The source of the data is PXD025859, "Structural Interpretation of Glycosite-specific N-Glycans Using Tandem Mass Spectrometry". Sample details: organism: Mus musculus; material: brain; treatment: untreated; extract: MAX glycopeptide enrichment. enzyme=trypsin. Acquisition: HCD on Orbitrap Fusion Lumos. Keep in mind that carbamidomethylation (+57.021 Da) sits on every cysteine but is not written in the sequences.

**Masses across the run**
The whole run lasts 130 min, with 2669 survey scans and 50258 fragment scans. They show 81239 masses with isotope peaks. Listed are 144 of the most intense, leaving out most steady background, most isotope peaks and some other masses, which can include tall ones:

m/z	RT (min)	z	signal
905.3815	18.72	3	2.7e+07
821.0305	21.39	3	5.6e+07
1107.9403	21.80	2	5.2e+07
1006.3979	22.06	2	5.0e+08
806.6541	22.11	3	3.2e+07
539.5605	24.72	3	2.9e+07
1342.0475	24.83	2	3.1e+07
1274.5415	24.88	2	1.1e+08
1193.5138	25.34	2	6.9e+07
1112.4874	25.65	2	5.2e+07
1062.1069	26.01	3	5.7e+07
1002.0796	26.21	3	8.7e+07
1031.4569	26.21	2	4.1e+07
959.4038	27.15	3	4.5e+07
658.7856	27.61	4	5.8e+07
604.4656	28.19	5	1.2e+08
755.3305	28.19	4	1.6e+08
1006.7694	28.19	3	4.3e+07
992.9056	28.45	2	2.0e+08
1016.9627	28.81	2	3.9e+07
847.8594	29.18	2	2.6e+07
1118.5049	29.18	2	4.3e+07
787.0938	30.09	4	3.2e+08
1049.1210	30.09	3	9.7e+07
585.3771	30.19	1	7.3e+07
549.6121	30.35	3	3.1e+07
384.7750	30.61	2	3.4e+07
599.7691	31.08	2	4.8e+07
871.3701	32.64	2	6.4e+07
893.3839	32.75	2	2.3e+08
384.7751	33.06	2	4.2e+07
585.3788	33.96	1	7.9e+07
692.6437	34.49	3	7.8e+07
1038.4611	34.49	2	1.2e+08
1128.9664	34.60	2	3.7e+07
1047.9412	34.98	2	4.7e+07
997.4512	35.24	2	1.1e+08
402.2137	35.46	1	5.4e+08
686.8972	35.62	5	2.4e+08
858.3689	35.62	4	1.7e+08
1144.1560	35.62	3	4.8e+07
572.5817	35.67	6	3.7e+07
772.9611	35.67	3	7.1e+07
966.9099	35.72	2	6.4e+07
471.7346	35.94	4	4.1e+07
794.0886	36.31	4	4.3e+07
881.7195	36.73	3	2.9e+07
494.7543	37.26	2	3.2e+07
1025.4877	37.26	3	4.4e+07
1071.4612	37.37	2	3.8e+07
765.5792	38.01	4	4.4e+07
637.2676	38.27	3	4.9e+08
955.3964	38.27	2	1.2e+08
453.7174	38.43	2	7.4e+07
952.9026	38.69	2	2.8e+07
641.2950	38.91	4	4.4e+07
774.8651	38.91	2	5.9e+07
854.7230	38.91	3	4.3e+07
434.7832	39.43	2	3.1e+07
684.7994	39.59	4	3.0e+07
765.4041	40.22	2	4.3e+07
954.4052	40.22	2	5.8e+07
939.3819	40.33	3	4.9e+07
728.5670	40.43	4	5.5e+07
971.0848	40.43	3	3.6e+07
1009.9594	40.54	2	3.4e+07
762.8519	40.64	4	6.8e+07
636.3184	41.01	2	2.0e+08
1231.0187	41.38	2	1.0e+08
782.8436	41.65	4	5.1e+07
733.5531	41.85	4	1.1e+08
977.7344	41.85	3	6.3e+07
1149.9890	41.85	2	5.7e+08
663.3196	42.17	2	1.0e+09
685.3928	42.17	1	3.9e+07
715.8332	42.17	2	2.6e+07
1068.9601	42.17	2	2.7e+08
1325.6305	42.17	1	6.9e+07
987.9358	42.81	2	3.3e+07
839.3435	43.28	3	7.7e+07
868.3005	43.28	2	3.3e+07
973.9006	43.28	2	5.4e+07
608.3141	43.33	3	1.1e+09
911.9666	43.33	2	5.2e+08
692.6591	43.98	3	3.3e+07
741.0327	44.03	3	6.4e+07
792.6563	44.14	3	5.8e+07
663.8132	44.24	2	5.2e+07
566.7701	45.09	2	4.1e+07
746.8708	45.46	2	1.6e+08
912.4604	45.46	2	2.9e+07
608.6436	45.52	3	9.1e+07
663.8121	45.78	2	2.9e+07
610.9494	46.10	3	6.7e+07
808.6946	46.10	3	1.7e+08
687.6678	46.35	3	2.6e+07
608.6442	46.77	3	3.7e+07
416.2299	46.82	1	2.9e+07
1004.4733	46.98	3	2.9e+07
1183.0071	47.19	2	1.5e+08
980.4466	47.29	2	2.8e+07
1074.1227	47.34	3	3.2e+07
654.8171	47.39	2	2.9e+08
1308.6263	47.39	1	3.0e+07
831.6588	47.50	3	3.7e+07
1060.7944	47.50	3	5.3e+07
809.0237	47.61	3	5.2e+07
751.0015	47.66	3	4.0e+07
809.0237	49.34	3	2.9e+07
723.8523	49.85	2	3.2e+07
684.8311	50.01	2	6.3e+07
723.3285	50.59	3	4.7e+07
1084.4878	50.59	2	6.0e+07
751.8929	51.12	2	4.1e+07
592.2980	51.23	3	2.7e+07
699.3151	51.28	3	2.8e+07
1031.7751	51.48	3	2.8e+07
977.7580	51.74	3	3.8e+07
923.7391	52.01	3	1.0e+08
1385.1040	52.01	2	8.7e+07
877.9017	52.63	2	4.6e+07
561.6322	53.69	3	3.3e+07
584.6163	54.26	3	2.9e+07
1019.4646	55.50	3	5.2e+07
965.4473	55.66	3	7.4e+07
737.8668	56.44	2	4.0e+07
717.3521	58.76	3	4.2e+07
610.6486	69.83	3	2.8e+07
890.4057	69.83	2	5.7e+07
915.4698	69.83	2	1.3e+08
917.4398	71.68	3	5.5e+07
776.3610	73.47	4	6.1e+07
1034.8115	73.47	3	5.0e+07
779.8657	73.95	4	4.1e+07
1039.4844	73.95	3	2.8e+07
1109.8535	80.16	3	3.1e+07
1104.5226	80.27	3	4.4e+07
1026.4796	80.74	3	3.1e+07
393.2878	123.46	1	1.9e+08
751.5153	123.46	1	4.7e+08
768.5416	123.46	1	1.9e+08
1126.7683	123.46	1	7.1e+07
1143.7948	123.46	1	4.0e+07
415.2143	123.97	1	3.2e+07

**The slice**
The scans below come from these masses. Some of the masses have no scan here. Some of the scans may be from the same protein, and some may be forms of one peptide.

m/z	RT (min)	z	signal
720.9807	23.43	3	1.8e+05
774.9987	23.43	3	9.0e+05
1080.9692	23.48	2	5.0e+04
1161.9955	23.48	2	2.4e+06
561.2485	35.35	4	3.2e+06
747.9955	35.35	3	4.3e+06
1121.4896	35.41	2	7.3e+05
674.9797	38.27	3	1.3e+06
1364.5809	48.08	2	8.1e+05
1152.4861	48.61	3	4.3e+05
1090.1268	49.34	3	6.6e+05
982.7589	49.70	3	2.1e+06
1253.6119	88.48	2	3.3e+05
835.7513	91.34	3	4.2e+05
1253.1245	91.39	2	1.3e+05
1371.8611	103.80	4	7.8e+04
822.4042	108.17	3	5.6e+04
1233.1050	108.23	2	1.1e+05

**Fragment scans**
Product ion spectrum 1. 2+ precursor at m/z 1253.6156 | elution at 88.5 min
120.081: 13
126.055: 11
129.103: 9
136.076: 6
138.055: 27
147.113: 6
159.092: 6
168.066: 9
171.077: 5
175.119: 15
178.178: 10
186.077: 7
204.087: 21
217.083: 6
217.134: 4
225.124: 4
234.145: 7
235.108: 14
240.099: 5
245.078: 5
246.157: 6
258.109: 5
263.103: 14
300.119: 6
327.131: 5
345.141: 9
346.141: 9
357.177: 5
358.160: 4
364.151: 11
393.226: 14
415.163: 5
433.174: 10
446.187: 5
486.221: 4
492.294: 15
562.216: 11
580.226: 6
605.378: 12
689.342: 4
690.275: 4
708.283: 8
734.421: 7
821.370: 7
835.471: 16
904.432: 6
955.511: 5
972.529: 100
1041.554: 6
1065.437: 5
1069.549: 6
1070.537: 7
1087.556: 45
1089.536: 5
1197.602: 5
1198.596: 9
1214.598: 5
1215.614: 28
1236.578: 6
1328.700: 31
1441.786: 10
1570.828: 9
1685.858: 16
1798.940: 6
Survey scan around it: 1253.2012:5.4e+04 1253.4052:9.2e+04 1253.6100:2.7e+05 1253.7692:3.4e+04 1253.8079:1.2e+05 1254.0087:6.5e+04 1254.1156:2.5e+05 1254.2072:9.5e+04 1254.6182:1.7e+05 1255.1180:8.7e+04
Likeliest peptide: DFTSEQIDEILQN(deam)HTEIVFAR
Confidence in the match: firm
Alternatives: n/a
From: Sodium/potassium-transporting ATPase subunit alpha-3 (Atp1a3, Q6PIC6)
Fragment assignments: 175.12 is y1; 246.16 is y2; 393.23 is y3; 492.29 is y4; 605.38 is y5; 734.42 is y6; 835.47 is y7; 972.53 is y8; 1087.56 is y9; 1215.61 is y10; 1328.70 is y11; 1441.79 is y12; 1570.83 is y13; 1685.86 is y14; 1798.94 is y15; 263.10 is b2; 364.15 is b3; 580.23 is b5; 708.28 is b6; 821.37 is b7; 1065.44 is b9; 955.51 is y8-17; 1069.55 is y9-18; 1070.54 is y9-17; 1197.60 is y10-18; 1198.60 is y10-17; 346.14 is b3-18; 433.17 is b4-18; 562.22 is b5-18; 690.28 is b6-18; 235.11 is a2; 217.08 is int(SE); 240.10 is int(EQ-18); 245.08 is int(DE); 258.11 is int(EQ); 327.13 is int(SEQ-18); 345.14 is int(SEQ); 357.18 is int(QID); 358.16 is int(IDE); 446.19 is int(TSEQ); 486.22 is int(EQID); 120.08 is F immonium

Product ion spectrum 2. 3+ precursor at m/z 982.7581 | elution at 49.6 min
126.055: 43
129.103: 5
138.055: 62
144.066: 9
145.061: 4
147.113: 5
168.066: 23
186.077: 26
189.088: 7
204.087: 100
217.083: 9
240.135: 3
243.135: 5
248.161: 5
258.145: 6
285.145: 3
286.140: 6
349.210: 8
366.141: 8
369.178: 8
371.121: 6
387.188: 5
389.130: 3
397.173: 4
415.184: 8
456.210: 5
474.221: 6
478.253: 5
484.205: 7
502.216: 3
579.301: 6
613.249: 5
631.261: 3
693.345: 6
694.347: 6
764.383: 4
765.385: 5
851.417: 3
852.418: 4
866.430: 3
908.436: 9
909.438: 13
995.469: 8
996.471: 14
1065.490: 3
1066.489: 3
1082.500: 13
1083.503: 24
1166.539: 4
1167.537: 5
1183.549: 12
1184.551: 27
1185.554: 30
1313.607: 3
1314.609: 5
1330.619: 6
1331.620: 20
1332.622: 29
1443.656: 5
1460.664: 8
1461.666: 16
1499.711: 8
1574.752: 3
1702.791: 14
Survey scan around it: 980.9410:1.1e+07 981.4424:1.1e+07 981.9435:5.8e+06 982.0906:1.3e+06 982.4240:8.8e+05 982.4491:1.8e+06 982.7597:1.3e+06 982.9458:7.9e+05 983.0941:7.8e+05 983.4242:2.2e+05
Likeliest peptide: unidentified

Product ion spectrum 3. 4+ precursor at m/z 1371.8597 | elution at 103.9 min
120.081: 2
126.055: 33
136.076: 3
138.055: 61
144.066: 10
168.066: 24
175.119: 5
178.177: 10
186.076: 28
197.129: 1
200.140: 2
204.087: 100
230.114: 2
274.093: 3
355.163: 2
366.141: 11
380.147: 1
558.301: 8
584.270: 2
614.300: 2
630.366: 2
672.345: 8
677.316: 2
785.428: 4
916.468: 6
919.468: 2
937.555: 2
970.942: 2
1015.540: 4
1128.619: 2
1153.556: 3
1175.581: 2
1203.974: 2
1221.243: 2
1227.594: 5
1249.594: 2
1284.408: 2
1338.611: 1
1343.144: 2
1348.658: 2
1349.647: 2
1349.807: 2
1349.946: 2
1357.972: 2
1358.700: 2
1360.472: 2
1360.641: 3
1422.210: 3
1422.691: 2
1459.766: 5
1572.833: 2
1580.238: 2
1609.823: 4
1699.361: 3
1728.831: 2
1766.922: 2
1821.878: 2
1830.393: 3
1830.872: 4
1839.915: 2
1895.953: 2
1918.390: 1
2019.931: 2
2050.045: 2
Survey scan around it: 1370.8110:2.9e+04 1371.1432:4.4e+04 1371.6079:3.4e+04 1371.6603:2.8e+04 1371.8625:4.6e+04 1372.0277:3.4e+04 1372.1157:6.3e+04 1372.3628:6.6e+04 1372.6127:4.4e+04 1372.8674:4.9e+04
Likeliest peptide: TYDPSINCTVEEMTEAVEGHITTEIVMLNPANTR with an N-glycan of about 1648 Da, composition not settled, taking the precursor as the M+1 isotope peak
Confidence in the match: good
Alternatives: n/a
From: Gamma-aminobutyric acid type B receptor subunit 1 (Gabbr1, Q9WV18)
Fragment assignments: 175.12 is y1; 558.30 is y5; 672.35 is y6; 785.43 is y7; 916.47 is y8; 1015.54 is y9; 1128.62 is y10; 1358.70 is y12; 1459.77 is y13; 1572.83 is y14; 1766.92 is y16; 1895.95 is y17; 1343.14 is y24^2; 1580.24 is y28^2; 1728.83 is y31^2; 380.15 is b3; 677.32 is b6; 138.06 is oxonium HexNAc fragment; 144.07 is oxonium HexNAc fragment; 168.07 is oxonium HexNAc-2H2O; 186.08 is oxonium HexNAc-H2O; 204.09 is oxonium HexNAc; 366.14 is oxonium HexHexNAc; 1918.39 is Y0^2; 2019.93 is Y1^2; 136.08 is Y immonium

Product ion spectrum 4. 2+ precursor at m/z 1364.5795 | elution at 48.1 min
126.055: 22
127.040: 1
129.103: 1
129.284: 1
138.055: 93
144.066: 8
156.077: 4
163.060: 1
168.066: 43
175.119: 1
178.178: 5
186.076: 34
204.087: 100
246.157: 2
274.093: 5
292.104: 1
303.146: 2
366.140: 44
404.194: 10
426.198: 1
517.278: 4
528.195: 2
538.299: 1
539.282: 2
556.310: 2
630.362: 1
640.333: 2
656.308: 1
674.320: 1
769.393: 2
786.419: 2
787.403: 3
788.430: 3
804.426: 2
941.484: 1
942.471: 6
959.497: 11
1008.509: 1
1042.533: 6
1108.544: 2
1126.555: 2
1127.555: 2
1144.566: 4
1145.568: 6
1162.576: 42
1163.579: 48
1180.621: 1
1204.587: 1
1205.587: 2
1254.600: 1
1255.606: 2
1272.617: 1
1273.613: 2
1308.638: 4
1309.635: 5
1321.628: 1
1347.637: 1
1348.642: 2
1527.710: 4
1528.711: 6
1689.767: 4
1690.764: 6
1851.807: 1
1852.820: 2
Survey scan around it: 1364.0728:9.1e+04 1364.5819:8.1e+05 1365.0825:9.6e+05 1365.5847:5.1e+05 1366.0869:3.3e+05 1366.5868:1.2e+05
Likeliest peptide: no confident match

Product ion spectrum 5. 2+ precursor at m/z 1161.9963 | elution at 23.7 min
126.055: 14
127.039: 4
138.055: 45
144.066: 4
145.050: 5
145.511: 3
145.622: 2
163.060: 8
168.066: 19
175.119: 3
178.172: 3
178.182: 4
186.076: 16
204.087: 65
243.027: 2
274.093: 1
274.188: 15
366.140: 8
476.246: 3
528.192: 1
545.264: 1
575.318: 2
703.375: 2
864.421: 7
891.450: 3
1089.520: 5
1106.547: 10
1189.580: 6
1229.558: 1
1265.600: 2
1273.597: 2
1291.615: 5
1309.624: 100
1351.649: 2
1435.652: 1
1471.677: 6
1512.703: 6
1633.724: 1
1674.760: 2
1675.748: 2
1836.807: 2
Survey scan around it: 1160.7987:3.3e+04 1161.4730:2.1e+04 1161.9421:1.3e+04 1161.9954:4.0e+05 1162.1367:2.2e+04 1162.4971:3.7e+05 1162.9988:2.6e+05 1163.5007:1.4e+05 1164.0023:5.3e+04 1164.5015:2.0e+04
Likeliest peptide: TNSTQVSDVR with an N-glycan of about 1216 Da, composition not settled
Confidence in the match: good
Alternatives: n/a
From: Receptor-type tyrosine-protein phosphatase eta (Ptprj, Q64455)
Fragment assignments: 175.12 is y1; 274.19 is y2; 476.25 is y4; 575.32 is y5; 703.38 is y6; 891.45 is y8; 138.06 is oxonium HexNAc fragment; 144.07 is oxonium HexNAc fragment; 168.07 is oxonium HexNAc-2H2O; 186.08 is oxonium HexNAc-H2O; 204.09 is oxonium HexNAc; 366.14 is oxonium HexHexNAc; 528.19 is oxonium Hex2HexNAc; 1106.55 is Y0; 1309.62 is Y1; 1512.70 is Y2; 1674.76 is Y3; 1836.81 is Y4

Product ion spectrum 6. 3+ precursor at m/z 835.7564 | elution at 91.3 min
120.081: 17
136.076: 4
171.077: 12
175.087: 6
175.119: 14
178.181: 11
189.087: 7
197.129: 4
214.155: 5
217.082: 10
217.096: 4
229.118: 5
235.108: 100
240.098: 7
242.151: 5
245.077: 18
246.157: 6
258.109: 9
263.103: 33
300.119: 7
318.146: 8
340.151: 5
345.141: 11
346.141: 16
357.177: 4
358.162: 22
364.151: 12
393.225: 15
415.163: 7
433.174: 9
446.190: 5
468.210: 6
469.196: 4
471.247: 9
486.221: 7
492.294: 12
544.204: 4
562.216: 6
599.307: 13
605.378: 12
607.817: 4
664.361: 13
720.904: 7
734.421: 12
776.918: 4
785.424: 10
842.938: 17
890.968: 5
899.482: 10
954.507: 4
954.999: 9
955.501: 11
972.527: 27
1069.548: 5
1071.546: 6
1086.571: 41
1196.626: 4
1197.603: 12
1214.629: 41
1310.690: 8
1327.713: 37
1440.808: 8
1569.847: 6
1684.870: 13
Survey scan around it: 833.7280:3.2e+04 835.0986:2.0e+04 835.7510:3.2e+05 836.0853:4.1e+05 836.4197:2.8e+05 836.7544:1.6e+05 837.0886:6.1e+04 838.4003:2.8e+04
Against scan 1, this peptide measures about 0.97 Da lighter. Shared peaks include that scan's b3, y1, y2, y3, y4, y5, y6 and y8. Shifted by that mass: that scan's y9 to 1086.57, y10 to 1214.63, y11 to 1327.71, y12 to 1440.81, y13 to 1569.85.
Likeliest peptide: DFTSEQIDEILQNHTEIVFAR
Confidence in the match: good
Alternatives: n/a
From: Sodium/potassium-transporting ATPase subunit alpha-3 (Atp1a3, Q6PIC6)
Fragment assignments: 175.12 is y1; 246.16 is y2; 393.23 is y3; 492.29 is y4; 605.38 is y5; 734.42 is y6; 972.53 is y8; 1086.57 is y9; 1214.63 is y10; 607.82 is y10^2; 1327.71 is y11; 664.36 is y11^2; 1440.81 is y12; 720.90 is y12^2; 1569.85 is y13; 785.42 is y13^2; 1684.87 is y14; 842.94 is y14^2; 899.48 is y15^2; 1071.55 is y18^2; 263.10 is b2; 364.15 is b3; 955.50 is y8-17; 1069.55 is y9-17; 1196.63 is y10-18; 1197.60 is y10-17; 599.31 is y10-17^2; 1310.69 is y11-17; 776.92 is y13-17^2; 890.97 is y15-17^2; 955.00 is y16-17^2; 346.14 is b3-18; 433.17 is b4-18; 562.22 is b5-18; 235.11 is a2; 171.08 is int(TS-18); 189.09 is int(TS); 214.16 is int(QI-28); 217.08 is int(SE); 229.12 is int(ID); 240.10 is int(EQ-18); 242.15 is int(QI); 245.08 is int(DE); 258.11 is int(EQ); 340.15 is int(IDE-18); 345.14 is int(SEQ); 357.18 is int(QID); 358.16 is int(IDE); 446.19 is int(TSEQ); 471.25 is int(IDEI); 486.22 is int(EQID); 120.08 is F immonium

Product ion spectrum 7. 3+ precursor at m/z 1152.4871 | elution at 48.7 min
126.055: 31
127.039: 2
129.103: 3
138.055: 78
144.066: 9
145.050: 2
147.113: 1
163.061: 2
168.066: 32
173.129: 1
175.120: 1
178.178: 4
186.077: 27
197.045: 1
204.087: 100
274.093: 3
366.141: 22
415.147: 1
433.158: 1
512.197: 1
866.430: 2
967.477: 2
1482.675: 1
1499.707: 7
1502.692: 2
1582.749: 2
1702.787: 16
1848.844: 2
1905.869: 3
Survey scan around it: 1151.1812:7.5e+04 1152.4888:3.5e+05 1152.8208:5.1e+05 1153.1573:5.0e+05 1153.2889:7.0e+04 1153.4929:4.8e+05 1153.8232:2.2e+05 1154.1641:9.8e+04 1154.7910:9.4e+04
Likeliest peptide: SISNMTSQEFVEK carrying about 1956 Da of N-glycan of unsettled composition
Confidence in the match: good
Alternatives: n/a
From: Gamma-aminobutyric acid type B receptor subunit 1 (Gabbr1, Q9WV18)
Fragment assignments: 147.11 is y1; 866.43 is y7; 967.48 is y8; 129.10 is y1-18; 173.13 is a2; 138.06 is oxonium HexNAc fragment; 144.07 is oxonium HexNAc fragment; 168.07 is oxonium HexNAc-2H2O; 186.08 is oxonium HexNAc-H2O; 204.09 is oxonium HexNAc; 366.14 is oxonium HexHexNAc; 512.20 is oxonium HexHexNAcFuc; 1499.71 is Y0; 1702.79 is Y1; 1848.84 is Y1+Fuc; 1905.87 is Y2

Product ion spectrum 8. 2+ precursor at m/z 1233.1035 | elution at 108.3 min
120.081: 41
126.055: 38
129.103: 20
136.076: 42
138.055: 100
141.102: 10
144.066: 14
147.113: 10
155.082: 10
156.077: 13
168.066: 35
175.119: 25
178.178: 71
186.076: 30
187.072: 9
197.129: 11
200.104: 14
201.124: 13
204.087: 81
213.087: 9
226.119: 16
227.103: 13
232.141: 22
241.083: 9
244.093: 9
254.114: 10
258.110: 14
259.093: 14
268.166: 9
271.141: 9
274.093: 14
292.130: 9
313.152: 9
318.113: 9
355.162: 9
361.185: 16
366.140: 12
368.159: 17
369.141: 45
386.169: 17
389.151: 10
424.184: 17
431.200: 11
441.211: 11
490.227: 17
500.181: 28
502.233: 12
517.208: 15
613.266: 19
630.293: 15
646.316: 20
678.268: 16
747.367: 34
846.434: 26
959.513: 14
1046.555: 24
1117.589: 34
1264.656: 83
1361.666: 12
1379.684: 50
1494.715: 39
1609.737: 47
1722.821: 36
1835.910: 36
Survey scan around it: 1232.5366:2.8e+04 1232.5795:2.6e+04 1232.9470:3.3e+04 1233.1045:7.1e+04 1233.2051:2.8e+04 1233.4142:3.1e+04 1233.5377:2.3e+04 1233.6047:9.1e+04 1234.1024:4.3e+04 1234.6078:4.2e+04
Likeliest peptide: QAADMILLDDN(deam)FASIVTGVEEGR
Confidence in the match: firm
Alternatives: n/a
From: Sodium/potassium-transporting ATPase subunit alpha-3 (Atp1a3, Q6PIC6) (or a close relative)
Fragment assignments: 175.12 is y1; 232.14 is y2; 361.19 is y3; 490.23 is y4; 646.32 is y6; 747.37 is y7; 846.43 is y8; 959.51 is y9; 1046.56 is y10; 1117.59 is y11; 1264.66 is y12; 1379.68 is y13; 1494.72 is y14; 1609.74 is y15; 1722.82 is y16; 1835.91 is y17; 200.10 is b2; 271.14 is b3; 386.17 is b4; 517.21 is b5; 630.29 is b6; 1361.67 is y13-18; 254.11 is b3-17; 368.16 is b4-18; 369.14 is b4-17; 500.18 is b5-17; 613.27 is b6-17; 187.07 is int(AD); 201.12 is int(SI); 241.08 is int(EE-18); 258.11 is int(AAD); 259.09 is int(EE); 318.11 is int(ADM); 389.15 is int(AADM); 431.20 is int(ADMI); 120.08 is F immonium

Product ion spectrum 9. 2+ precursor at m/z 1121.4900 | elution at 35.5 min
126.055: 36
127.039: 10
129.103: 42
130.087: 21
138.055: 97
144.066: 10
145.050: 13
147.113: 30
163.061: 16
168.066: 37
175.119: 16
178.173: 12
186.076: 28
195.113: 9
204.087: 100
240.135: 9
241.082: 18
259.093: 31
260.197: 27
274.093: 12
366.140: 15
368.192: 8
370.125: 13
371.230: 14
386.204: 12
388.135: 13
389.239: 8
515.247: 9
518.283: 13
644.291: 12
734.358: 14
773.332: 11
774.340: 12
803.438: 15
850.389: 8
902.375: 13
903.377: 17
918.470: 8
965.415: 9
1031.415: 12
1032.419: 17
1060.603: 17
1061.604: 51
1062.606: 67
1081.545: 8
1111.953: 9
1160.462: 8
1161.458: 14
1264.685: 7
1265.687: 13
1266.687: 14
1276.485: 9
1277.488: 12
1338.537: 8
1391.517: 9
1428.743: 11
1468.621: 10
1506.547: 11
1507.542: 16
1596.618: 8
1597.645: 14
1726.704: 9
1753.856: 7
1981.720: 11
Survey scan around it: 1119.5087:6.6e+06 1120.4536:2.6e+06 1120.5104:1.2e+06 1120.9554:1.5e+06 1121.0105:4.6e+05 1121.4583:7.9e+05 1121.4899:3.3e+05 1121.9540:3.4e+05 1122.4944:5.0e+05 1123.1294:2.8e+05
Likeliest peptide: KEEEEEEEEYDEGSNLKR
Confidence in the match: good
Alternatives: n/a
From: Malectin (Mlec, Q6ZQI3)
Fragment assignments: 175.12 is y1; 803.44 is y7; 918.47 is y8; 1081.55 is y9; 903.38 is b7; 1032.42 is b8; 1161.46 is b9; 240.14 is b2-18

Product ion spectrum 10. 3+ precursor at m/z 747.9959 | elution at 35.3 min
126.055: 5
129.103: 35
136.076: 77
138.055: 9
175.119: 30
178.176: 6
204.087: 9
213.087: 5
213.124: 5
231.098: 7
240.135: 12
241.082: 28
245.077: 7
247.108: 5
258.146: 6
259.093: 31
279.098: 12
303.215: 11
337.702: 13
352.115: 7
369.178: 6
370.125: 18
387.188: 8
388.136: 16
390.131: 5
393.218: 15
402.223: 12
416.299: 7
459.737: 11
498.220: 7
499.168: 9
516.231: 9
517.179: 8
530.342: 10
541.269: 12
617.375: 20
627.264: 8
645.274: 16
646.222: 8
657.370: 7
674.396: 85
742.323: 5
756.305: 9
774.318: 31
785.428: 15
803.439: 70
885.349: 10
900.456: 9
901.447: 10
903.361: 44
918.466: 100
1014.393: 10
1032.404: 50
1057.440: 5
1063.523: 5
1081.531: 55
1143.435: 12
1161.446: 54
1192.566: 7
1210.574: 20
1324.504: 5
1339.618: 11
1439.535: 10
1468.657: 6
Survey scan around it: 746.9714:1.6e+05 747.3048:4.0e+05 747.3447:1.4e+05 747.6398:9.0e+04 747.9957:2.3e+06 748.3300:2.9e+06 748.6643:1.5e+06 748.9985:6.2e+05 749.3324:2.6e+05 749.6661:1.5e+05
The same neutral mass as scan 9, at another charge and at about the same time. The peaks in common include that scan's b7, b8, b9, y1, y7, y8 and y9.
Likeliest peptide: KEEEEEEEEYDEGSNLKR
Confidence in the match: firm
Alternatives: n/a
From: Malectin (Mlec, Q6ZQI3)
Fragment assignments: 175.12 is y1; 303.22 is y2; 416.30 is y3; 530.34 is y4; 617.38 is y5; 674.40 is y6; 337.70 is y6^2; 803.44 is y7; 402.22 is y7^2; 918.47 is y8; 459.74 is y8^2; 1081.53 is y9; 541.27 is y9^2; 1210.57 is y10; 1339.62 is y11; 1468.66 is y12; 1057.44 is y17^2; 258.15 is b2; 387.19 is b3; 516.23 is b4; 645.27 is b5; 774.32 is b6; 903.36 is b7; 1032.40 is b8; 1161.45 is b9; 1324.50 is b10; 1439.54 is b11; 657.37 is y6-17; 785.43 is y7-18; 393.22 is y7-18^2; 900.46 is y8-18; 901.45 is y8-17; 1063.52 is y9-18; 1192.57 is y10-18; 240.14 is b2-18; 369.18 is b3-18; 498.22 is b4-18; 627.26 is b5-18; 756.31 is b6-18; 885.35 is b7-18; 1014.39 is b8-18; 1143.44 is b9-18; 742.32 is p-17^3; 231.10 is int(EE-28); 241.08 is int(EE-18); 245.08 is int(DE); 259.09 is int(EE); 279.10 is int(YD); 370.13 is int(EEE-18); 388.14 is int(EEE); 517.18 is int(EEEE); 136.08 is Y immonium

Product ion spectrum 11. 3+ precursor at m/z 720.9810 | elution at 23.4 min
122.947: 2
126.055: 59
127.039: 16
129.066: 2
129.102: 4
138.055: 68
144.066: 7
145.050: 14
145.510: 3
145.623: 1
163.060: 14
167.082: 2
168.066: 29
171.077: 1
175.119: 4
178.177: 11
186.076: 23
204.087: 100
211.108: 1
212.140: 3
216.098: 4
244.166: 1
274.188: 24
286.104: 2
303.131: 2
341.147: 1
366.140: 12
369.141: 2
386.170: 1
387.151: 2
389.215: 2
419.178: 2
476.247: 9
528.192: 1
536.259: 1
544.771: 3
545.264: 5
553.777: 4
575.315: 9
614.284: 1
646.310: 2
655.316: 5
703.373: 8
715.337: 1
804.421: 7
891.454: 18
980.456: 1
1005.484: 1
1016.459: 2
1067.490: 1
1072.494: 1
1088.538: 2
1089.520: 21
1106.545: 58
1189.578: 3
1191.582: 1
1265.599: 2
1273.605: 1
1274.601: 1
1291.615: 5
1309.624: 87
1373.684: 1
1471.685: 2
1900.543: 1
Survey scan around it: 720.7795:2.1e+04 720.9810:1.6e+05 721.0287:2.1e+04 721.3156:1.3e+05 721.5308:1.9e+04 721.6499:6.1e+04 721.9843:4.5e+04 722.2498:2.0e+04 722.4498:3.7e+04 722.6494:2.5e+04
Likeliest peptide: TN(HexNAc2Hex4)STQVSDVR
Confidence in the match: good
Alternatives: n/a
From: Receptor-type tyrosine-protein phosphatase eta (Ptprj, Q64455)
Fragment assignments: 175.12 is y1; 274.19 is y2; 389.22 is y3; 476.25 is y4; 575.32 is y5; 703.37 is y6; 804.42 is y7; 891.45 is y8; 216.10 is b2; 303.13 is b3; 286.10 is b3-17; 386.17 is b4-18; 387.15 is b4-17; 614.28 is b6-17; 138.06 is oxonium HexNAc fragment; 144.07 is oxonium HexNAc fragment; 168.07 is oxonium HexNAc-2H2O; 186.08 is oxonium HexNAc-H2O; 204.09 is oxonium HexNAc; 366.14 is oxonium HexHexNAc; 528.19 is oxonium Hex2HexNAc; 553.78 is Y0^2; 655.32 is Y1^2; 1106.55 is Y0; 1309.62 is Y1

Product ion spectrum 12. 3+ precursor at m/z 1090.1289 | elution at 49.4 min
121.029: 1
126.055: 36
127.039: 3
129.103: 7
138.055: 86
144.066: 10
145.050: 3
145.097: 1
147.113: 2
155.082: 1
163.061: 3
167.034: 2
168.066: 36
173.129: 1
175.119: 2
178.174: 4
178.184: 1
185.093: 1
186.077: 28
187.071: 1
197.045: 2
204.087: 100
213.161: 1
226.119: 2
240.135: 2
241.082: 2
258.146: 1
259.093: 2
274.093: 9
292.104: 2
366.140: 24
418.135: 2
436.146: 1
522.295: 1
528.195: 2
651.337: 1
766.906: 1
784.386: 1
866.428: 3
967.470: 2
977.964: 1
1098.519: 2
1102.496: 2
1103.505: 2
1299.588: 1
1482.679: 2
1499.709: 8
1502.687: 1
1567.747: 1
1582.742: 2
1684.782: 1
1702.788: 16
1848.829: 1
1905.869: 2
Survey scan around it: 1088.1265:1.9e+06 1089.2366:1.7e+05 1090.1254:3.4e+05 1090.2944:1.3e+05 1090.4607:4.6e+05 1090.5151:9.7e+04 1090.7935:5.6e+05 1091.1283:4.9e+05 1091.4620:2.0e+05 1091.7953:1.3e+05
Likeliest peptide: SISNMTSQEFVEK plus an N-glycan near 1769 Da; its composition is open
Confidence in the match: good
Alternatives: n/a
From: Gamma-aminobutyric acid type B receptor subunit 1 (Gabbr1, Q9WV18)
Fragment assignments: 147.11 is y1; 522.30 is y4; 651.34 is y5; 866.43 is y7; 967.47 is y8; 1098.52 is y9; 1299.59 is y11; 129.10 is y1-18; 258.15 is y2-18; 173.13 is a2; 138.06 is oxonium HexNAc fragment; 144.07 is oxonium HexNAc fragment; 168.07 is oxonium HexNAc-2H2O; 186.08 is oxonium HexNAc-H2O; 204.09 is oxonium HexNAc; 366.14 is oxonium HexHexNAc; 528.20 is oxonium Hex2HexNAc; 1499.71 is Y0; 1702.79 is Y1; 1905.87 is Y2

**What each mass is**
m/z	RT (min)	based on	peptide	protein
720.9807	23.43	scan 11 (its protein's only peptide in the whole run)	TN(HexNAc2Hex4)STQVSDVR	Ptprj (rests on one peptide)
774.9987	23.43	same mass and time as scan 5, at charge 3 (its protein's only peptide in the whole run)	TNSTQVSDVR plus an N-glycan near 1216 Da; its composition is open	Ptprj (rests on one peptide)
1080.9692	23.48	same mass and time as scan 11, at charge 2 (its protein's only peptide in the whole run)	TN(HexNAc2Hex4)STQVSDVR	Ptprj (rests on one peptide)
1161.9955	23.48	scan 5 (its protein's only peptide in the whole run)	TNSTQVSDVR, glycosylated (about 1216 Da of glycan, composition uncertain)	Ptprj (rests on one peptide)
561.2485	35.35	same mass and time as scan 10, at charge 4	KEEEEEEEEYDEGSNLKR	Mlec
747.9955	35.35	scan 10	KEEEEEEEEYDEGSNLKR	Mlec
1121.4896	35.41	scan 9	KEEEEEEEEYDEGSNLKR	Mlec
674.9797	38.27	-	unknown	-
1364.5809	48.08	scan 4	unknown	-
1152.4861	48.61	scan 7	SISNMTSQEFVEK carrying about 1956 Da of N-glycan of unsettled composition	Gabbr1
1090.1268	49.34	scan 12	SISNMTSQEFVEK carrying about 1769 Da of N-glycan of unsettled composition	Gabbr1
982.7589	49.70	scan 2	unknown	-
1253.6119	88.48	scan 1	DFTSEQIDEILQN(deam)HTEIVFAR	Atp1a3
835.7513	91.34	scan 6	DFTSEQIDEILQNHTEIVFAR	Atp1a3
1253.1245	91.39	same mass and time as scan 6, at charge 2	DFTSEQIDEILQNHTEIVFAR	Atp1a3
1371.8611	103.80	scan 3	TYDPSINCTVEEMTEAVEGHITTEIVMLNPANTR plus an N-glycan near 1648 Da; its composition is open, taking the precursor as the M+1 isotope peak	Gabbr1
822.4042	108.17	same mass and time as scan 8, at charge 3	QAADMILLDDN(deam)FASIVTGVEEGR	Atp1a3 (or a close relative)
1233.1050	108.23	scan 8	QAADMILLDDN(deam)FASIVTGVEEGR	Atp1a3 (or a close relative)

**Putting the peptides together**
- Scans 1, 6 and 8: 2 peptides of Sodium/potassium-transporting ATPase subunit alpha-3 (Atp1a3, Q6PIC6). These scans cover residues 662-682 and 734-756 of its 1013 residues. 1 of the peptides could also come from a close relative.
- Scans 3, 7 and 12: 2 peptides of Gamma-aminobutyric acid type B receptor subunit 1 (Gabbr1, Q9WV18). These scans cover residues 402-448 of its 960 residues.